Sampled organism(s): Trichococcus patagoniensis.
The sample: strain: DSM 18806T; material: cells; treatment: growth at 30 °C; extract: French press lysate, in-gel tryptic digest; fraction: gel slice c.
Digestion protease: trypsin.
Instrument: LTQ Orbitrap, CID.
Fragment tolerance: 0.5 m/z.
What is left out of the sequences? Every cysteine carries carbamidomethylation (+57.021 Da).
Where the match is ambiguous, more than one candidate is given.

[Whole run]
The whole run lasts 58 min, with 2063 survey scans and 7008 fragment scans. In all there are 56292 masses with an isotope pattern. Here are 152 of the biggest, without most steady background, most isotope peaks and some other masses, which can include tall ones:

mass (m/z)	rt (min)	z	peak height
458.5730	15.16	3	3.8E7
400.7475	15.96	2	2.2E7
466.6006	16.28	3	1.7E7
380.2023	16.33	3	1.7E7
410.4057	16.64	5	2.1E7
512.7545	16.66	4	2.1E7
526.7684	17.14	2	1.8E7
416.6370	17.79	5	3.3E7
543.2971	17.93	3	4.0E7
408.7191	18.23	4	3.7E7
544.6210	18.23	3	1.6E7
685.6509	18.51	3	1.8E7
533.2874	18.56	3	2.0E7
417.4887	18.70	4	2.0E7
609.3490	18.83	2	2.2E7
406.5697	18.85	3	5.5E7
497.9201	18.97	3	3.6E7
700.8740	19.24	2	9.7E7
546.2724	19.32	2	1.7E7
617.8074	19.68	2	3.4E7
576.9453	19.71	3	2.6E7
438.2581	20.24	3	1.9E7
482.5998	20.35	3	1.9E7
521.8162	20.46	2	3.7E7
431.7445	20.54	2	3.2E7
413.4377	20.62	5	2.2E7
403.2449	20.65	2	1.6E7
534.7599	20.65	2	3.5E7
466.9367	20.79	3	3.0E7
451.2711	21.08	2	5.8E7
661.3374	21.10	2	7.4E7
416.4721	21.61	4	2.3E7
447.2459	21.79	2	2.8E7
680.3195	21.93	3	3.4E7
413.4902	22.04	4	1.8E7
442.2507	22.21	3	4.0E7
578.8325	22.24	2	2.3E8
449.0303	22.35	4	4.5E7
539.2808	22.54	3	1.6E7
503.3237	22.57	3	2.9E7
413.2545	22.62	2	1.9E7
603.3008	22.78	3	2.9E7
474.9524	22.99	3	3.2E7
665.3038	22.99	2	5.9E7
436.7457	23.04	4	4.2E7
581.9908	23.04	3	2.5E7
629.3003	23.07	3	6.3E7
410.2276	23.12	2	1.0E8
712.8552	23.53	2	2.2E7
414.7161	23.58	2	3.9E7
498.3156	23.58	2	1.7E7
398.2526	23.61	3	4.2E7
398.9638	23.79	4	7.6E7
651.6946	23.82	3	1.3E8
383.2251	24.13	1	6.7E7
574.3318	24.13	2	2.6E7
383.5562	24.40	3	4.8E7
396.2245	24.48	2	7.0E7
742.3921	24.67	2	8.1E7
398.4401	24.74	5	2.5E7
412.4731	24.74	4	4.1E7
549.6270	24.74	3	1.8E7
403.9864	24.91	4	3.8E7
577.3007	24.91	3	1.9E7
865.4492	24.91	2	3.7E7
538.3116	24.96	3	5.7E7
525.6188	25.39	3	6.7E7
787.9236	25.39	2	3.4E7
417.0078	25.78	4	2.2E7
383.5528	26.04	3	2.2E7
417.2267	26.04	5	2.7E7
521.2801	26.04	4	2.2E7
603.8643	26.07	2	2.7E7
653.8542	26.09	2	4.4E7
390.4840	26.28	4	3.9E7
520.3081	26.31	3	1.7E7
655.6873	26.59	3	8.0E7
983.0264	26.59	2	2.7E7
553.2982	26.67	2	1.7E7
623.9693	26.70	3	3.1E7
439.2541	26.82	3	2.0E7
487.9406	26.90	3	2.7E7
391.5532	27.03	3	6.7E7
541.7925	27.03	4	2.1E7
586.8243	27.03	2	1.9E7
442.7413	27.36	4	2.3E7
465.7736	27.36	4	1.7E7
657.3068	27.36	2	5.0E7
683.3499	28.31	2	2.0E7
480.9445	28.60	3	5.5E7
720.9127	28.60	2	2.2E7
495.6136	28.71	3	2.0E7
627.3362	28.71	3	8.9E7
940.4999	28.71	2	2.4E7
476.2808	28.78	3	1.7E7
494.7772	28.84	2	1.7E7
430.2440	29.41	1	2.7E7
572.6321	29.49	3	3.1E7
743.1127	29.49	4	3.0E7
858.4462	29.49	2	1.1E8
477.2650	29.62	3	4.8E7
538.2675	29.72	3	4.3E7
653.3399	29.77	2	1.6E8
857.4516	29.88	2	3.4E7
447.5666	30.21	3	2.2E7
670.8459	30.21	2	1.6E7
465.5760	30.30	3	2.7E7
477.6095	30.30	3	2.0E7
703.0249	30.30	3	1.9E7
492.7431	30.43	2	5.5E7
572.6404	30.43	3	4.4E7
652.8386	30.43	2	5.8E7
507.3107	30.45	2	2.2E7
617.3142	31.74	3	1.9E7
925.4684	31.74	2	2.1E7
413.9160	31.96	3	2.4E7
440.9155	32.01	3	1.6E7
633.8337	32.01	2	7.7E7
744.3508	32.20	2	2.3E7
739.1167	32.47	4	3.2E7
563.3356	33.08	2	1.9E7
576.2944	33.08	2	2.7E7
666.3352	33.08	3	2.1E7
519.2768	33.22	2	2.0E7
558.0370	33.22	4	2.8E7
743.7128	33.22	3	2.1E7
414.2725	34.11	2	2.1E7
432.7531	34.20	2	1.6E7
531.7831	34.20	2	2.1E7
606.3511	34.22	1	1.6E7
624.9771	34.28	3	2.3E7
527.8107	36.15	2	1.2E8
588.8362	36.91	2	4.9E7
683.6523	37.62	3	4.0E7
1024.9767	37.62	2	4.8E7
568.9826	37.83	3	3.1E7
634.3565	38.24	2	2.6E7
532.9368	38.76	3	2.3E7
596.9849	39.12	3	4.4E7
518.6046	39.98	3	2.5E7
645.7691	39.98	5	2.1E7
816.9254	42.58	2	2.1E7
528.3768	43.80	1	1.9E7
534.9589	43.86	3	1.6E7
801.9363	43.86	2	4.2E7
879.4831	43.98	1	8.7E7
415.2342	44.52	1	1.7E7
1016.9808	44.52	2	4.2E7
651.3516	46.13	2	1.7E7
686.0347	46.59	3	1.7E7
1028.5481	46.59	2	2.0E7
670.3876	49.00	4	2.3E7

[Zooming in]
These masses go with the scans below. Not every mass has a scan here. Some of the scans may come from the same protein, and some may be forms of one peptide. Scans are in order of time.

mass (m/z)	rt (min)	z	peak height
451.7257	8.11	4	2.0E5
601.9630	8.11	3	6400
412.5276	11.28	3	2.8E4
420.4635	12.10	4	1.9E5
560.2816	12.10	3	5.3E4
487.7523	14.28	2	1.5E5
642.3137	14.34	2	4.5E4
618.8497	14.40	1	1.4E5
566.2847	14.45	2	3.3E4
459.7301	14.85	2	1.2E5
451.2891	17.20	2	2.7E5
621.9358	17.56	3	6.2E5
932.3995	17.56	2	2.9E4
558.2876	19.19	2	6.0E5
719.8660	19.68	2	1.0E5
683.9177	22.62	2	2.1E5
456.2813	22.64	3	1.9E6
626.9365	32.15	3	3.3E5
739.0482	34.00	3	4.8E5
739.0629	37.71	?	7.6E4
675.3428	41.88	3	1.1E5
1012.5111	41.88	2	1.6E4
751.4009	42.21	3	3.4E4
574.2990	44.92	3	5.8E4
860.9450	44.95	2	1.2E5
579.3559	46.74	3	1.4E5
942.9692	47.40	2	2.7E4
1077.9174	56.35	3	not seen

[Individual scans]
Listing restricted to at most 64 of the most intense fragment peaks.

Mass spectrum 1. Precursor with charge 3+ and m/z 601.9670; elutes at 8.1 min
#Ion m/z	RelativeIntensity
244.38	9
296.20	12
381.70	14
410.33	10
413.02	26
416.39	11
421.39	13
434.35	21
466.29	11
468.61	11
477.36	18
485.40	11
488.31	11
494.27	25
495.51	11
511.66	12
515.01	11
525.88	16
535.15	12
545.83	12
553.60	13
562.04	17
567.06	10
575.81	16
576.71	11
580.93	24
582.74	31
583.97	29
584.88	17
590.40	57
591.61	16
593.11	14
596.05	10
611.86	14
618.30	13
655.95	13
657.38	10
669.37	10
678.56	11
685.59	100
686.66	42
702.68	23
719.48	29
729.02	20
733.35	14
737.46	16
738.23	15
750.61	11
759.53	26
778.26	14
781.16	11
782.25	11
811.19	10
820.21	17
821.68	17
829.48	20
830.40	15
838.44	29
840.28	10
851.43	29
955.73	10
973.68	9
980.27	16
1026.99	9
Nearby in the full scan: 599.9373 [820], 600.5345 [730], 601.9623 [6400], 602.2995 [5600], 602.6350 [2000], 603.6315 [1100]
ID: SRHISKDENTSDLSSK (very high)
Assignments: 413.02 is b7++, 434.35 is y4, 477.36 is b8++ or b4-NH3, 494.27 is b4, 618.30 is y6-H2O, 655.95 is y12++, 685.59 is b12++, 737.46 is y7, 781.16 is y14++, 829.48 is b15++, 851.43 is y8

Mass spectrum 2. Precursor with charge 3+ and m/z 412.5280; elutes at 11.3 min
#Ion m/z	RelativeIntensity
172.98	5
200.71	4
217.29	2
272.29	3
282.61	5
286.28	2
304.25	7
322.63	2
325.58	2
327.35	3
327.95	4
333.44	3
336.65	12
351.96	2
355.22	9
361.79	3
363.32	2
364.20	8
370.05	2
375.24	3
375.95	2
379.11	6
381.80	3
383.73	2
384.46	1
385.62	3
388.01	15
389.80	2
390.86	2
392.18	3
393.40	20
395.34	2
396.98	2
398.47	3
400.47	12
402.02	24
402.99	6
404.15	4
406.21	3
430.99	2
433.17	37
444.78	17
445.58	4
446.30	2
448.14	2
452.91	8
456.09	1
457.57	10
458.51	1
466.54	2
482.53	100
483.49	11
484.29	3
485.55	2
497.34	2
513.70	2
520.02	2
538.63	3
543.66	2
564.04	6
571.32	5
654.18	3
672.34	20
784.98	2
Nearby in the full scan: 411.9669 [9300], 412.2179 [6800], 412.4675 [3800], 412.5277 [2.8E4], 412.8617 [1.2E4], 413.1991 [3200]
ID: LRGEDTMEER (very high)
Assignments: 282.61 is y4++, 304.25 is y2, 327.35 is b3, 336.65 is b6++, 393.40 is b7-H2O++, 402.02 is b7++, 433.17 is y3, 571.32 is b5, 672.34 is b6

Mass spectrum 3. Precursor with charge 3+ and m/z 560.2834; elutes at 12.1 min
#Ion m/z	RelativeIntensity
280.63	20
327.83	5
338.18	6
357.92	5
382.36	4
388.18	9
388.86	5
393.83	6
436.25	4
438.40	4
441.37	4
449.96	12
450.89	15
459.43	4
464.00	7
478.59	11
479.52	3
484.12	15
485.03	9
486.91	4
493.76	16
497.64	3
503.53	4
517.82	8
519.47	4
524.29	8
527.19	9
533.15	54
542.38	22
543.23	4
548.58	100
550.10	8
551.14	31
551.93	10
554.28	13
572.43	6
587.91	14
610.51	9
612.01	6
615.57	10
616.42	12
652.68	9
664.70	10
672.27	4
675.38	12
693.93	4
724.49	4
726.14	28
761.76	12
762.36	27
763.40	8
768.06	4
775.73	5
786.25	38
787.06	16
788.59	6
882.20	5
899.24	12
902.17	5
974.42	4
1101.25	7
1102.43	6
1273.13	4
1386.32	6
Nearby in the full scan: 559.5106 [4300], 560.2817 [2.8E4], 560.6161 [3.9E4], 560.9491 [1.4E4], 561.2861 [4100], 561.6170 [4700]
ID: EVM(+15.99)EKGNLSDGDLKK (very high)
Assignments: 280.63 is y5++, 338.18 is y6++, 388.18 is y3, 393.83 is b7-H2O++, 438.40 is y8++, 459.43 is b8++, 493.76 is b9-H2O++, 542.38 is y5-H2O, 551.14 is b10-H2O++, 554.28 is prec-H2O+++, 587.91 is y11++, 652.68 is y12++, 672.27 is b6-H2O, 675.38 is y6, 693.93 is b13-H2O++, 726.14 is y13++, 762.36 is y7, 763.40 is y7 13C, 786.25 is b7-H2O, 787.06 is b7-H2O 13C

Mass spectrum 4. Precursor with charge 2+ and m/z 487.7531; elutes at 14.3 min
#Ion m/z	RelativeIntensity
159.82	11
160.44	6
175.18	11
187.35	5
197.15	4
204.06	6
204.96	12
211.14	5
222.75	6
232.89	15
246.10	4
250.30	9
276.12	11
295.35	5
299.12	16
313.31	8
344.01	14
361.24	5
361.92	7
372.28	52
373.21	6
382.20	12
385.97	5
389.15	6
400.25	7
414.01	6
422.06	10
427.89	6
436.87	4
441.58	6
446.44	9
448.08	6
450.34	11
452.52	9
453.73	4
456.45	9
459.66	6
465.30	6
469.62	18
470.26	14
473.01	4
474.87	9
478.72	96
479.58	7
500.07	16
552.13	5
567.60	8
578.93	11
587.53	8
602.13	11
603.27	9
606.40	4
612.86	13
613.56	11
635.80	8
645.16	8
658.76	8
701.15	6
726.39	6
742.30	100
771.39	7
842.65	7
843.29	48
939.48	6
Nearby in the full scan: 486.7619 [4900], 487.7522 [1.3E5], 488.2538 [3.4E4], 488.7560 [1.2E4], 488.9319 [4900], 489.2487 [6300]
ID: MTELQPAGK (very high)
Assignments: 204.06 is y2, 204.96 is a2, 232.89 is b2, 344.01 is b3-H2O, 361.92 is b3, 372.28 is y4, 373.21 is y4 13C, 422.06 is y8++, 478.72 is prec-H2O++, 500.07 is y5, 742.30 is y7, 771.39 is b7, 843.29 is y8

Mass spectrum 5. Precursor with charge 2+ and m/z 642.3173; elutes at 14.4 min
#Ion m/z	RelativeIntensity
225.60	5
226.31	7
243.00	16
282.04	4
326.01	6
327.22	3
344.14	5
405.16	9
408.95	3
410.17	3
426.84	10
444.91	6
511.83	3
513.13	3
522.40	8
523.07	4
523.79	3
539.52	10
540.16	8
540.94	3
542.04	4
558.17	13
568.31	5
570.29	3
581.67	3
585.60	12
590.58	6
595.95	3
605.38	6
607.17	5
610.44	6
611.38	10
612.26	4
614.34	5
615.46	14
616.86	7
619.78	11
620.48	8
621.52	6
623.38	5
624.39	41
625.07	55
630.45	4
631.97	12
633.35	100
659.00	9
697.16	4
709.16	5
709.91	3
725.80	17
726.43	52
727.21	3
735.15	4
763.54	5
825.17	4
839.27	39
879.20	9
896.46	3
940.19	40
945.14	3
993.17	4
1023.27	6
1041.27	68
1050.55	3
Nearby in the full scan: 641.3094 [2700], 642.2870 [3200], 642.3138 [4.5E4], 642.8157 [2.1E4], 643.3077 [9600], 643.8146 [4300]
ID: NQTTITGYNSGK (very high)
Assignments: 243.00 is b2, 326.01 is b3-H2O, 344.14 is b3, 405.16 is y4, 426.84 is b4-H2O, 444.91 is b4, 540.16 is b5-H2O, 558.17 is b5, 585.60 is y11++, 607.17 is y6-H2O, 625.07 is y6, 633.35 is prec-H2O++, 659.00 is b6, 709.16 is y7-NH3, 726.43 is y7, 839.27 is y8, 879.20 is b8, 940.19 is y9, 993.17 is b9, 1023.27 is y10-H2O, 1041.27 is y10

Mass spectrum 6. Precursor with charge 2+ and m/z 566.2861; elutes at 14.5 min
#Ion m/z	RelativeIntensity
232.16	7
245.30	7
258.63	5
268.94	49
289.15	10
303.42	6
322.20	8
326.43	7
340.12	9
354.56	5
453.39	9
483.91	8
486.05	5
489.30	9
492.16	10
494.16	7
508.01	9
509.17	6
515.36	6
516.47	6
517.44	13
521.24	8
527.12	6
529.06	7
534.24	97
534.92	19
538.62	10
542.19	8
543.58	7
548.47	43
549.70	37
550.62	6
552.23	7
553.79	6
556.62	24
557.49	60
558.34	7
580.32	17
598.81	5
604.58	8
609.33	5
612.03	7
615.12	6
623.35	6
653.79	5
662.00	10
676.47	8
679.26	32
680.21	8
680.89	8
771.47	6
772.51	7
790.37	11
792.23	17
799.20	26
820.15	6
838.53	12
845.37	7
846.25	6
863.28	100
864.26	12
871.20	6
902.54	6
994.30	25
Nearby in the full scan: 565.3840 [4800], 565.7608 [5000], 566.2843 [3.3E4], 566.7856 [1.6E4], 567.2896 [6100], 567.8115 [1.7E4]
ID: HMALVANTM(+15.99)K (very high)
Assignments: 268.94 is b2, 322.20 is b3-H2O, 340.12 is b3, 453.39 is b4, 492.16 is y4-NH3, 534.24 is b5-H2O, 552.23 is b5, 557.49 is prec-H2O++, 580.32 is y5, 623.35 is b6, 679.26 is y6, 680.21 is y6 13C, 792.23 is y7, 838.53 is b8, 845.37 is y8-H2O, 863.28 is y8, 864.26 is y8 13C, 994.30 is y9

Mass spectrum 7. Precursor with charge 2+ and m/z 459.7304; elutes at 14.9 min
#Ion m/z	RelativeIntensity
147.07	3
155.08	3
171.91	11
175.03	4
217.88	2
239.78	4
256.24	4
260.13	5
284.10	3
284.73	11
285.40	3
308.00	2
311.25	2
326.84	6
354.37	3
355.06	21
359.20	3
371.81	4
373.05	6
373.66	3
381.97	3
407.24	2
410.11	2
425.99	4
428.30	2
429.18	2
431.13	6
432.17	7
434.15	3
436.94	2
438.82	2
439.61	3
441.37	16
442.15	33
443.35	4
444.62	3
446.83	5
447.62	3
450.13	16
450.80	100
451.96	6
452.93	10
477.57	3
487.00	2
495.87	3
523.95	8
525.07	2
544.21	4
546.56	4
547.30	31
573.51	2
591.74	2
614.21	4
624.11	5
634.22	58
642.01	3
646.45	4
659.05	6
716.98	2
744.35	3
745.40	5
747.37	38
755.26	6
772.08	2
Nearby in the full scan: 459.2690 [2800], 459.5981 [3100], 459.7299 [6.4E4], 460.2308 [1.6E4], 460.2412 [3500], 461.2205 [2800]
ID: GNLSDGDLK (very high)
Assignments: 147.07 is y1, 155.08 is b2-NH3, 171.91 is b2, 260.13 is y2, 284.73 is b3, 355.06 is b4-NH3, 432.17 is y4, 450.80 is prec-H2O++, 487.00 is b5, 544.21 is b6, 547.30 is y5, 634.22 is y6, 659.05 is b7, 747.37 is y7, 755.26 is b8-NH3

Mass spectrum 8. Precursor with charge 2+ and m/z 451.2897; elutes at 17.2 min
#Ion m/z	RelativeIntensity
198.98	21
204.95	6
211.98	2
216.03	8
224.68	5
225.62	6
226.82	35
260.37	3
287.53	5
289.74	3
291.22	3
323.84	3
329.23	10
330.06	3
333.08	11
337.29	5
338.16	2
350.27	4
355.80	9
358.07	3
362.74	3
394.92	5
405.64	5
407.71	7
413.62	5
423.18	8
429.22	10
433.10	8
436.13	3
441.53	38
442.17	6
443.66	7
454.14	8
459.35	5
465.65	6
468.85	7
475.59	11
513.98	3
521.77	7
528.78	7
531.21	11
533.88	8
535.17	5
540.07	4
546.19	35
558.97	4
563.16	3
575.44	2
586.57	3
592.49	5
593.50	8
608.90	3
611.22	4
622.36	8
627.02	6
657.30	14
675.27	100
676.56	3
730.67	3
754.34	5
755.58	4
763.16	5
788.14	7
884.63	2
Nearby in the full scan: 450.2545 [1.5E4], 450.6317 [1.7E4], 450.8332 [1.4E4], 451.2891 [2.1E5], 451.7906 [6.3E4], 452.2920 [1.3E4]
ID: LLEAISKK (very high)
Assignments: 198.98 is a2, 226.82 is b2, 329.23 is y6-H2O++, 355.80 is b3, 540.07 is b5, 546.19 is y5, 627.02 is b6, 657.30 is y6-H2O, 675.27 is y6

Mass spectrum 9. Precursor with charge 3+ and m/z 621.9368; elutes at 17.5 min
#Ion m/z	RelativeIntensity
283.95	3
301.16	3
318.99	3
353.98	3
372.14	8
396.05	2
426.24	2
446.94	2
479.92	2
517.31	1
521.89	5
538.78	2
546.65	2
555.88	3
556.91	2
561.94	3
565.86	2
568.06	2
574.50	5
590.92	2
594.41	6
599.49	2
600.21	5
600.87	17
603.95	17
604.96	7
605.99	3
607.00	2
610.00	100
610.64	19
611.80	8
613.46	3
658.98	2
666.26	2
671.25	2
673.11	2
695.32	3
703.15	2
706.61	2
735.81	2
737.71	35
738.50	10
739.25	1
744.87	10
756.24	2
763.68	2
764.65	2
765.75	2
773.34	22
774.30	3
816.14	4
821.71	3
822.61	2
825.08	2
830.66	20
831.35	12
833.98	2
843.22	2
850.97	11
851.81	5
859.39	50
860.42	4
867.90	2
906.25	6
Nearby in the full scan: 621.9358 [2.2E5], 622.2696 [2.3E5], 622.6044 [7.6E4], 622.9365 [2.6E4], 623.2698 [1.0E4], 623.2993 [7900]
ID: GSACEIHEGTRFEADGQ (very high)
Assignments: 301.16 is y3-H2O, 318.99 is y3, 372.14 is y4-H2O, 521.89 is b10++, 737.71 is b13++, 744.87 is y13++, 773.34 is b14++, 830.66 is b15++, 859.39 is b16++

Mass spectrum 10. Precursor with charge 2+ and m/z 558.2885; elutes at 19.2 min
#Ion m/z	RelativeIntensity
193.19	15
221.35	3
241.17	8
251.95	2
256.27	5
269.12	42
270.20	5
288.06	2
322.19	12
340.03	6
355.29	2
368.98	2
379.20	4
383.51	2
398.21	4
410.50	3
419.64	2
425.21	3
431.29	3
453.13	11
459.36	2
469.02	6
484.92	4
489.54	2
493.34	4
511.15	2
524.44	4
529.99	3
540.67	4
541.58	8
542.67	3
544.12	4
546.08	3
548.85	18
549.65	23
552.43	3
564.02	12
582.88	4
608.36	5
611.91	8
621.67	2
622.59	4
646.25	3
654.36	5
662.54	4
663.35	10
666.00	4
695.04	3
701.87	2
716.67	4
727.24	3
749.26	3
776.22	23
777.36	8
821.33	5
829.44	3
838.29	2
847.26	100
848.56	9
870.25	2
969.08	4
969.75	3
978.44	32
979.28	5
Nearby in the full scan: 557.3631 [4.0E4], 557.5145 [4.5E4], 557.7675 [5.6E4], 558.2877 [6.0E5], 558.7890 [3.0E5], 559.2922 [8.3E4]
Compared with scan 6, this peptide measures about 16.00 Da lighter. Shared peaks include that scan's b2, b3, b4 and b8. Moved by the same mass: scan 6's y5 to 564.02, y6 to 663.35, y7 to 776.22, y8 to 847.26, y9 to 978.44.
ID: HMALVANTMK (very high)
Assignments: 269.12 is b2, 322.19 is b3-H2O, 340.03 is b3, 379.20 is y3, 425.21 is a4, 453.13 is b4, 493.34 is y4, 546.08 is y5-H2O, 548.85 is prec-H2O++, 564.02 is y5, 646.25 is y6-NH3, 663.35 is y6, 776.22 is y7, 777.36 is y7 13C, 821.33 is b8-NH3, 829.44 is y8-H2O, 838.29 is b8, 847.26 is y8, 978.44 is y9, 979.28 is y9 13C

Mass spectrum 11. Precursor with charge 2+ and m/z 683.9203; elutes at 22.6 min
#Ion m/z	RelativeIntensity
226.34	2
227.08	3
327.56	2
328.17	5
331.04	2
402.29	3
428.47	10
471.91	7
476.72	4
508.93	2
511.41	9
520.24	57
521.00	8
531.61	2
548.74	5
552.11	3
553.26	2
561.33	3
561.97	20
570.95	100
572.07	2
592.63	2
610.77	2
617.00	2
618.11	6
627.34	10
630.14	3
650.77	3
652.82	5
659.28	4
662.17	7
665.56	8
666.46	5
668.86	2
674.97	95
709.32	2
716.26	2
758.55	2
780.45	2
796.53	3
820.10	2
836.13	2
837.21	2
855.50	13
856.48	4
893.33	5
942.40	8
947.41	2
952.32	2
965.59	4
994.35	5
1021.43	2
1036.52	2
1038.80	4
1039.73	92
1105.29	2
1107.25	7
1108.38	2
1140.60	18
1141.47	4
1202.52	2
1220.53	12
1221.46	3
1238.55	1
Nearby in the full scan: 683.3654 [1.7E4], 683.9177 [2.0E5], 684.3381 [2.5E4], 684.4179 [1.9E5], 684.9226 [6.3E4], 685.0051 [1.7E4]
ID: ILTPSPVKEAALK (very high)
Assignments: 227.08 is b2, 328.17 is b3, 402.29 is y4, 428.47 is y8++, 471.91 is y9++, 511.41 is y10-H2O++, 520.24 is y10++, 561.97 is y11-H2O++, 570.95 is y11++, 627.34 is y12++, 659.28 is y6, 674.97 is prec-H2O++, 855.50 is y8, 856.48 is y8 13C, 942.40 is y9, 965.59 is b9, 1021.43 is y10-H2O, 1036.52 is b10, 1039.73 is y10, 1140.60 is y11, 1141.47 is y11 13C, 1202.52 is b12-H2O, 1220.53 is b12, 1221.46 is b12 13C

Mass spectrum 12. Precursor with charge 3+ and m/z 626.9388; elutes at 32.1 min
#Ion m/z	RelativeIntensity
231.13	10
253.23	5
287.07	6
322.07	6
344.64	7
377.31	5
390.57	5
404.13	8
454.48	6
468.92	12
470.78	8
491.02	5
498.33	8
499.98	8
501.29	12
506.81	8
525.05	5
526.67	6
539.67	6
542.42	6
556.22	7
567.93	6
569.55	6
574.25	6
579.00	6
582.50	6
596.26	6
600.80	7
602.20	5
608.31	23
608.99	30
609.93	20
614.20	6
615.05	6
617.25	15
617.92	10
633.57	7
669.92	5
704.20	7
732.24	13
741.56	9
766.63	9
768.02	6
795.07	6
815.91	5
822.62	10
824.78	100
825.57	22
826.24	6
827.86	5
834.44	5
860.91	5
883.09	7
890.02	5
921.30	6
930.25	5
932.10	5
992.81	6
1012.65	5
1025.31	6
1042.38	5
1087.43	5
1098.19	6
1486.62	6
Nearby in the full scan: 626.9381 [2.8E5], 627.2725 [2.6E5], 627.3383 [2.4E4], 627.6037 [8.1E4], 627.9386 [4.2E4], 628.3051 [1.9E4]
ID: TEDDCFVAEALHSDGGR (very high)
Assignments: 231.13 is b2, 404.13 is y4, 506.81 is y10++, 556.22 is y11++, 617.25 is b11-H2O++, 741.56 is y7, 824.78 is y15++ or b15++, 1012.65 is y10

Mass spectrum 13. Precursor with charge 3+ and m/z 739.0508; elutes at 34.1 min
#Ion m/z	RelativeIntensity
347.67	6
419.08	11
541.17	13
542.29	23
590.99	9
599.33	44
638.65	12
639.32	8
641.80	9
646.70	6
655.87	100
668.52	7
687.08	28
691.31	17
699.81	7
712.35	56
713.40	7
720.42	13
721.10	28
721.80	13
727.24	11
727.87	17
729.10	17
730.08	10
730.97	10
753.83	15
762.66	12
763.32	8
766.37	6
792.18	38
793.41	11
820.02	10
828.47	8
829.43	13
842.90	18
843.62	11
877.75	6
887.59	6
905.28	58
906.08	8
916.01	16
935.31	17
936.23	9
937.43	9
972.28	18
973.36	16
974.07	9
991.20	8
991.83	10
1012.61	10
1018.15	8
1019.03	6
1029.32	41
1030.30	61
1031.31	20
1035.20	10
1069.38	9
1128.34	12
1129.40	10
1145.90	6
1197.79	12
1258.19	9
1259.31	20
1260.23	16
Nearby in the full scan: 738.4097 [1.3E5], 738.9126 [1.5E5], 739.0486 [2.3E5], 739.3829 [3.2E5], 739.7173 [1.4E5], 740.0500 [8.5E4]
ID: ISATGHYLPEQIITNDDLSK (very high)
Assignments: 599.33 is b11++, 638.65 is y11++, 646.70 is b12-H2O++, 655.87 is b12++, 687.08 is y12++, 691.31 is y6, 712.35 is b13++, 753.83 is b14-H2O++, 762.66 is b14++, 792.18 is y7, 820.02 is b15++, 877.75 is b16++, 905.28 is y8, 906.08 is y8 13C, 935.31 is b17++, 972.28 is y17++, 991.83 is b18++, 1035.20 is b19++, 1069.38 is b10

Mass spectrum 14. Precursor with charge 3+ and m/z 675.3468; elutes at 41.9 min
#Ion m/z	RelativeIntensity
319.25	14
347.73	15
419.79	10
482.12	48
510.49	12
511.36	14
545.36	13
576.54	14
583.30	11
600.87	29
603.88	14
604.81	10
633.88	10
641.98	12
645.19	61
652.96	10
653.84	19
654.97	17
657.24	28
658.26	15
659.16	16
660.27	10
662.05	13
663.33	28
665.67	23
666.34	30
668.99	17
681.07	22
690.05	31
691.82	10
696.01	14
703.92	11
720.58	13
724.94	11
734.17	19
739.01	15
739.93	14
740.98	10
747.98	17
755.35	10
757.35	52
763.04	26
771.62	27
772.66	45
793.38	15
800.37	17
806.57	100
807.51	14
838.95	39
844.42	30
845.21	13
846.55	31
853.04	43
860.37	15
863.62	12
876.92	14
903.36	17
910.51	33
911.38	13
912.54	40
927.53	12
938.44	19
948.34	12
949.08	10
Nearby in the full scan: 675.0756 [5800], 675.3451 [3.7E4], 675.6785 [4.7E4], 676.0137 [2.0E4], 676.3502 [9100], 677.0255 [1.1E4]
ID: AEFYGLGGKLETLYYGSR (high)
Assignments: 319.25 is y3, 482.12 is y4, 583.30 is b11++, 633.88 is b12++, 645.19 is y5, 690.05 is b13++, 757.35 is y14++, 838.95 is y15++, 912.54 is y16++

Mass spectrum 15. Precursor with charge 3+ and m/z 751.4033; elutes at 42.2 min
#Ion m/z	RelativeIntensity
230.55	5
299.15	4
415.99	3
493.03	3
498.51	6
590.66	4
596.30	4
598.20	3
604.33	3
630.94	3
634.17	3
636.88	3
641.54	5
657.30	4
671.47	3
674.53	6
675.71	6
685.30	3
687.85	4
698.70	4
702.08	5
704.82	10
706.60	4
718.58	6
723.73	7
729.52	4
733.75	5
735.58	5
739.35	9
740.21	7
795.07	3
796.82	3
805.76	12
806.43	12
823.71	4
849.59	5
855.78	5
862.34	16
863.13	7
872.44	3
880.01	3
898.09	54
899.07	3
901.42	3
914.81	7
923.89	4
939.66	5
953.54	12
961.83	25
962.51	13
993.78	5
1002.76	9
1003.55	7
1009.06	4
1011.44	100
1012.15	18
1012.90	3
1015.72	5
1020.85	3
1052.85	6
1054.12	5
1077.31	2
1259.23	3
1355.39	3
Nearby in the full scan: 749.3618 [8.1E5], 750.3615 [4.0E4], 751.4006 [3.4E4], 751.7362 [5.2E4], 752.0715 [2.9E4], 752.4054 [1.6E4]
ID: VMVQALVDHPSLINELSSATK (very high)
Assignments: 735.58 is y7, 805.76 is y15++, 849.59 is y8, 862.34 is y16++, 898.09 is y17++, 961.83 is y18++, 962.51 is y9, 1002.76 is y19-H2O++ or b19++, 1011.44 is y19++, 1077.31 is y20++

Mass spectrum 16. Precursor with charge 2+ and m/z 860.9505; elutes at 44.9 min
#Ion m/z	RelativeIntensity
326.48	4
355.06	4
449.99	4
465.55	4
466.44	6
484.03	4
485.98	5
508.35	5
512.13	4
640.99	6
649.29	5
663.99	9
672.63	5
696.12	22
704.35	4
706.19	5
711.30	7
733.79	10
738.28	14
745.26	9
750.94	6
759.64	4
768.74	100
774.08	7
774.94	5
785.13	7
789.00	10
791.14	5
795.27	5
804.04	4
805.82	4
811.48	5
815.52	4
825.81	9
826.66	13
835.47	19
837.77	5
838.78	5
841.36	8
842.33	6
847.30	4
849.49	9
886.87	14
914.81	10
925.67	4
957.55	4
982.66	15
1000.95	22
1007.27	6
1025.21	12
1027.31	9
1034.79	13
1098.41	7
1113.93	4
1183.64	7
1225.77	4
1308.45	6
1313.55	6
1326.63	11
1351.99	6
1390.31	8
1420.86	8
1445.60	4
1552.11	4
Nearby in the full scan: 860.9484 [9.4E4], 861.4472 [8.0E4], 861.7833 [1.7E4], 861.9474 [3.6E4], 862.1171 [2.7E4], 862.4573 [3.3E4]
ID: AIPITEADDVGTMFLK (very high)
Assignments: 663.99 is y12++, 696.12 is y6 or b7, 768.74 is y14++, 795.27 is y7, 825.81 is y15++, 1025.21 is y9 or b10, 1308.45 is y12-H2O, 1326.63 is y12

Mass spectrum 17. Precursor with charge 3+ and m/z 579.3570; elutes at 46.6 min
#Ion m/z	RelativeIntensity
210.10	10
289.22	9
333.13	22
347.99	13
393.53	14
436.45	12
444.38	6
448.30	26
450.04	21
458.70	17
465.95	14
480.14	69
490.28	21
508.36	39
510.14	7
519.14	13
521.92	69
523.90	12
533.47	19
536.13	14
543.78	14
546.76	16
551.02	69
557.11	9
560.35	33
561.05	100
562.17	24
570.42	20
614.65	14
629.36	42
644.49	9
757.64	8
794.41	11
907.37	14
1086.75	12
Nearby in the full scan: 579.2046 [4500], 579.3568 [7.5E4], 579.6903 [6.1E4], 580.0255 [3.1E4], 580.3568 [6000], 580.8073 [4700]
ID: IGLSRPAVANIISGLVR (high)
Assignments: 436.45 is y8++, 444.38 is y4, 490.28 is b10++, 510.14 is b5-NH3, 546.76 is b11++, 557.11 is y11++, 644.49 is y6, 757.64 is y7, 794.41 is b8

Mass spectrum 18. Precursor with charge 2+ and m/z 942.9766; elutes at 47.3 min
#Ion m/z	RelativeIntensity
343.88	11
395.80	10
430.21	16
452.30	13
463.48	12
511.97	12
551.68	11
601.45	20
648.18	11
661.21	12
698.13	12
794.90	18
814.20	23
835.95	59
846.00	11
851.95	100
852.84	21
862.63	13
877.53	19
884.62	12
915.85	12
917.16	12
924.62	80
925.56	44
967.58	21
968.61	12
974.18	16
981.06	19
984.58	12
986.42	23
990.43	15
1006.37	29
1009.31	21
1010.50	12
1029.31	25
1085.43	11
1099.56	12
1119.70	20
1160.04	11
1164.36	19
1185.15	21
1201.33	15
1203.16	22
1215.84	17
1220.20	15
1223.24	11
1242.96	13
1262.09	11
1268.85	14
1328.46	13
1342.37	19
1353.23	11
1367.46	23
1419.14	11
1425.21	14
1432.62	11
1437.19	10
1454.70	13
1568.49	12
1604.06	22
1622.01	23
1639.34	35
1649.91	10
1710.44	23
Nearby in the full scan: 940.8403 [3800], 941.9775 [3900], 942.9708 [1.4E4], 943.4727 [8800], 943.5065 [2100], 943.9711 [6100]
ID: LTESSFTNELDAFAIAR (very high)
Assignments: 343.88 is b3, 430.21 is y4, 648.18 is y6, 835.95 is y15++, 1009.31 is b9, 1010.50 is b9 13C, 1220.20 is y11 or b11-NH3, 1367.46 is y12, 1454.70 is y13, 1639.34 is b15, 1710.44 is b16

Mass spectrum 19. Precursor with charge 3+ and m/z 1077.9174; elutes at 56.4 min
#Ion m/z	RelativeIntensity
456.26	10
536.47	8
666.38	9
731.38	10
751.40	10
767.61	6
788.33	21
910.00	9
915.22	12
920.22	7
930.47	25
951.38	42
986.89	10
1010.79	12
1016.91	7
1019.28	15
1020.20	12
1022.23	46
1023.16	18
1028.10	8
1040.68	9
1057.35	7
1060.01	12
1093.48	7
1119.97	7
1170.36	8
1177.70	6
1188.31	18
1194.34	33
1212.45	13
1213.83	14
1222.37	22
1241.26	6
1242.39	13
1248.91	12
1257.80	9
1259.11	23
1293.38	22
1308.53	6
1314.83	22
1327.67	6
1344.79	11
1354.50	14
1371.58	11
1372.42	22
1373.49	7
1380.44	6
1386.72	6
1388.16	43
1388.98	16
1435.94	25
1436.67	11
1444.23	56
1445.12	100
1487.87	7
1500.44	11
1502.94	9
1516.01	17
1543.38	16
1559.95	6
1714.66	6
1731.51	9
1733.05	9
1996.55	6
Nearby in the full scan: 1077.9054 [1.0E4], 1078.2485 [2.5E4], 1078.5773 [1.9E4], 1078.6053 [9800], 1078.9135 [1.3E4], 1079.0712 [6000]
ID: ISGSPEM(+15.99)DELLALKPDLIVTAAYGQFLPVK (very high)
Assignments: 456.26 is y4, 731.38 is y6, 788.33 is y7, 930.47 is y17++, 951.38 is y8, 986.89 is y18++, 1019.28 is b19++, 1022.23 is y9, 1023.16 is y9 13C, 1057.35 is b10-H2O, 1093.48 is y10, 1170.36 is b11-H2O, 1188.31 is b11, 1194.34 is y11, 1213.83 is b23-NH3++ or b23-H2O++, 1222.37 is b23++, 1241.26 is b12-H2O, 1257.80 is y23++, 1259.11 is b12, 1293.38 is y12, 1314.83 is b25++, 1354.50 is b13-H2O, 1372.42 is b13, 1373.49 is b13 13C, 1386.72 is y25-H2O++, 1435.94 is b27-H2O++ or y26-NH3++, 1444.23 is y26++, 1445.12 is b27++, 1487.87 is y27++, 1500.44 is b14, 1516.01 is y28++, 1543.38 is b29++, 1559.95 is y29++, 1714.66 is y16-NH3, 1731.51 is y16

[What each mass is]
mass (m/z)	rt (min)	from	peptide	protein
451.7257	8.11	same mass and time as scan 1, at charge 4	SRHISKDENTSDLSSK	fabH
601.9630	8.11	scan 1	SRHISKDENTSDLSSK	fabH
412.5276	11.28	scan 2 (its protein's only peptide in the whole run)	LRGEDTMEER	rpsG (rests on one peptide)
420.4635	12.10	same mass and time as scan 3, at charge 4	EVM(+15.99)EKGNLSDGDLKK	fabH
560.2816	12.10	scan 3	EVM(+15.99)EKGNLSDGDLKK	fabH
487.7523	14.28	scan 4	MTELQPAGK	fmt
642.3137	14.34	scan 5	NQTTITGYNSGK	rnhC
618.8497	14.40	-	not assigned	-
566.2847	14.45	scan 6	HMALVANTM(+15.99)K	fabH
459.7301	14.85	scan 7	GNLSDGDLK	fabH
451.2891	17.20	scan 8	LLEAISKK	fabH
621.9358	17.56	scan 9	GSACEIHEGTRFEADGQ	fmt
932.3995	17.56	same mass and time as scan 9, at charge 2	GSACEIHEGTRFEADGQ	fmt
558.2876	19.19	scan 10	HMALVANTMK	fabH
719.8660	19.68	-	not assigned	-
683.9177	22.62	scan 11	ILTPSPVKEAALK	fmt
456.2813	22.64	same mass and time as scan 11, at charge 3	ILTPSPVKEAALK	fmt
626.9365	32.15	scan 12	TEDDCFVAEALHSDGGR	fabH
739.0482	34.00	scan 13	ISATGHYLPEQIITNDDLSK	fabH
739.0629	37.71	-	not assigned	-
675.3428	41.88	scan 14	AEFYGLGGKLETLYYGSR	Replication initiation protein (A0A2T5I6V3)
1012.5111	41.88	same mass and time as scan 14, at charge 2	AEFYGLGGKLETLYYGSR	Replication initiation protein (A0A2T5I6V3)
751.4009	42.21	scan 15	VMVQALVDHPSLINELSSATK	Replication initiation protein (A0A2T5I6V3)
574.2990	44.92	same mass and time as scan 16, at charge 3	AIPITEADDVGTMFLK	fmt
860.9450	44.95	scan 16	AIPITEADDVGTMFLK	fmt
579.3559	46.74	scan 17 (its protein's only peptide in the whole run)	IGLSRPAVANIISGLVR	Sugar/nucleoside kinase (Ribokinase family) (A0A2T5IAV9) (rests on one peptide)
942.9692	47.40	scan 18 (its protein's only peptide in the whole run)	LTESSFTNELDAFAIAR	tRNA1(Val) A37 N6-methylase TrmN6 (A0A2T5IFV5) (rests on one peptide)
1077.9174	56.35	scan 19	ISGSPEM(+15.99)DELLALKPDLIVTAAYGQFLPVK	fmt

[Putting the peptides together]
- Scans 1, 3, 6, 7, 8, 10, 12 and 13: 7 peptides of Beta-ketoacyl-[acyl-carrier-protein] synthase III (fabH, A0A2T5IKG6). These scans cover residues 7-26, 43-58, 170-196, 233-247 and 257-264 of its 327 residues.
- Scans 4, 9, 11, 16 and 19: 5 peptides of Methionyl-tRNA formyltransferase (fmt, A0A2T5IRG2). These scans cover residues 43-55, 66-95, 153-168, 282-290 and 301-317 of its 317 residues.
- Scans 14 and 15: 2 peptides of Replication initiation protein (C8U37_1383, A0A2T5I6V3). These scans cover residues 128-145 and 216-236 of its 288 residues.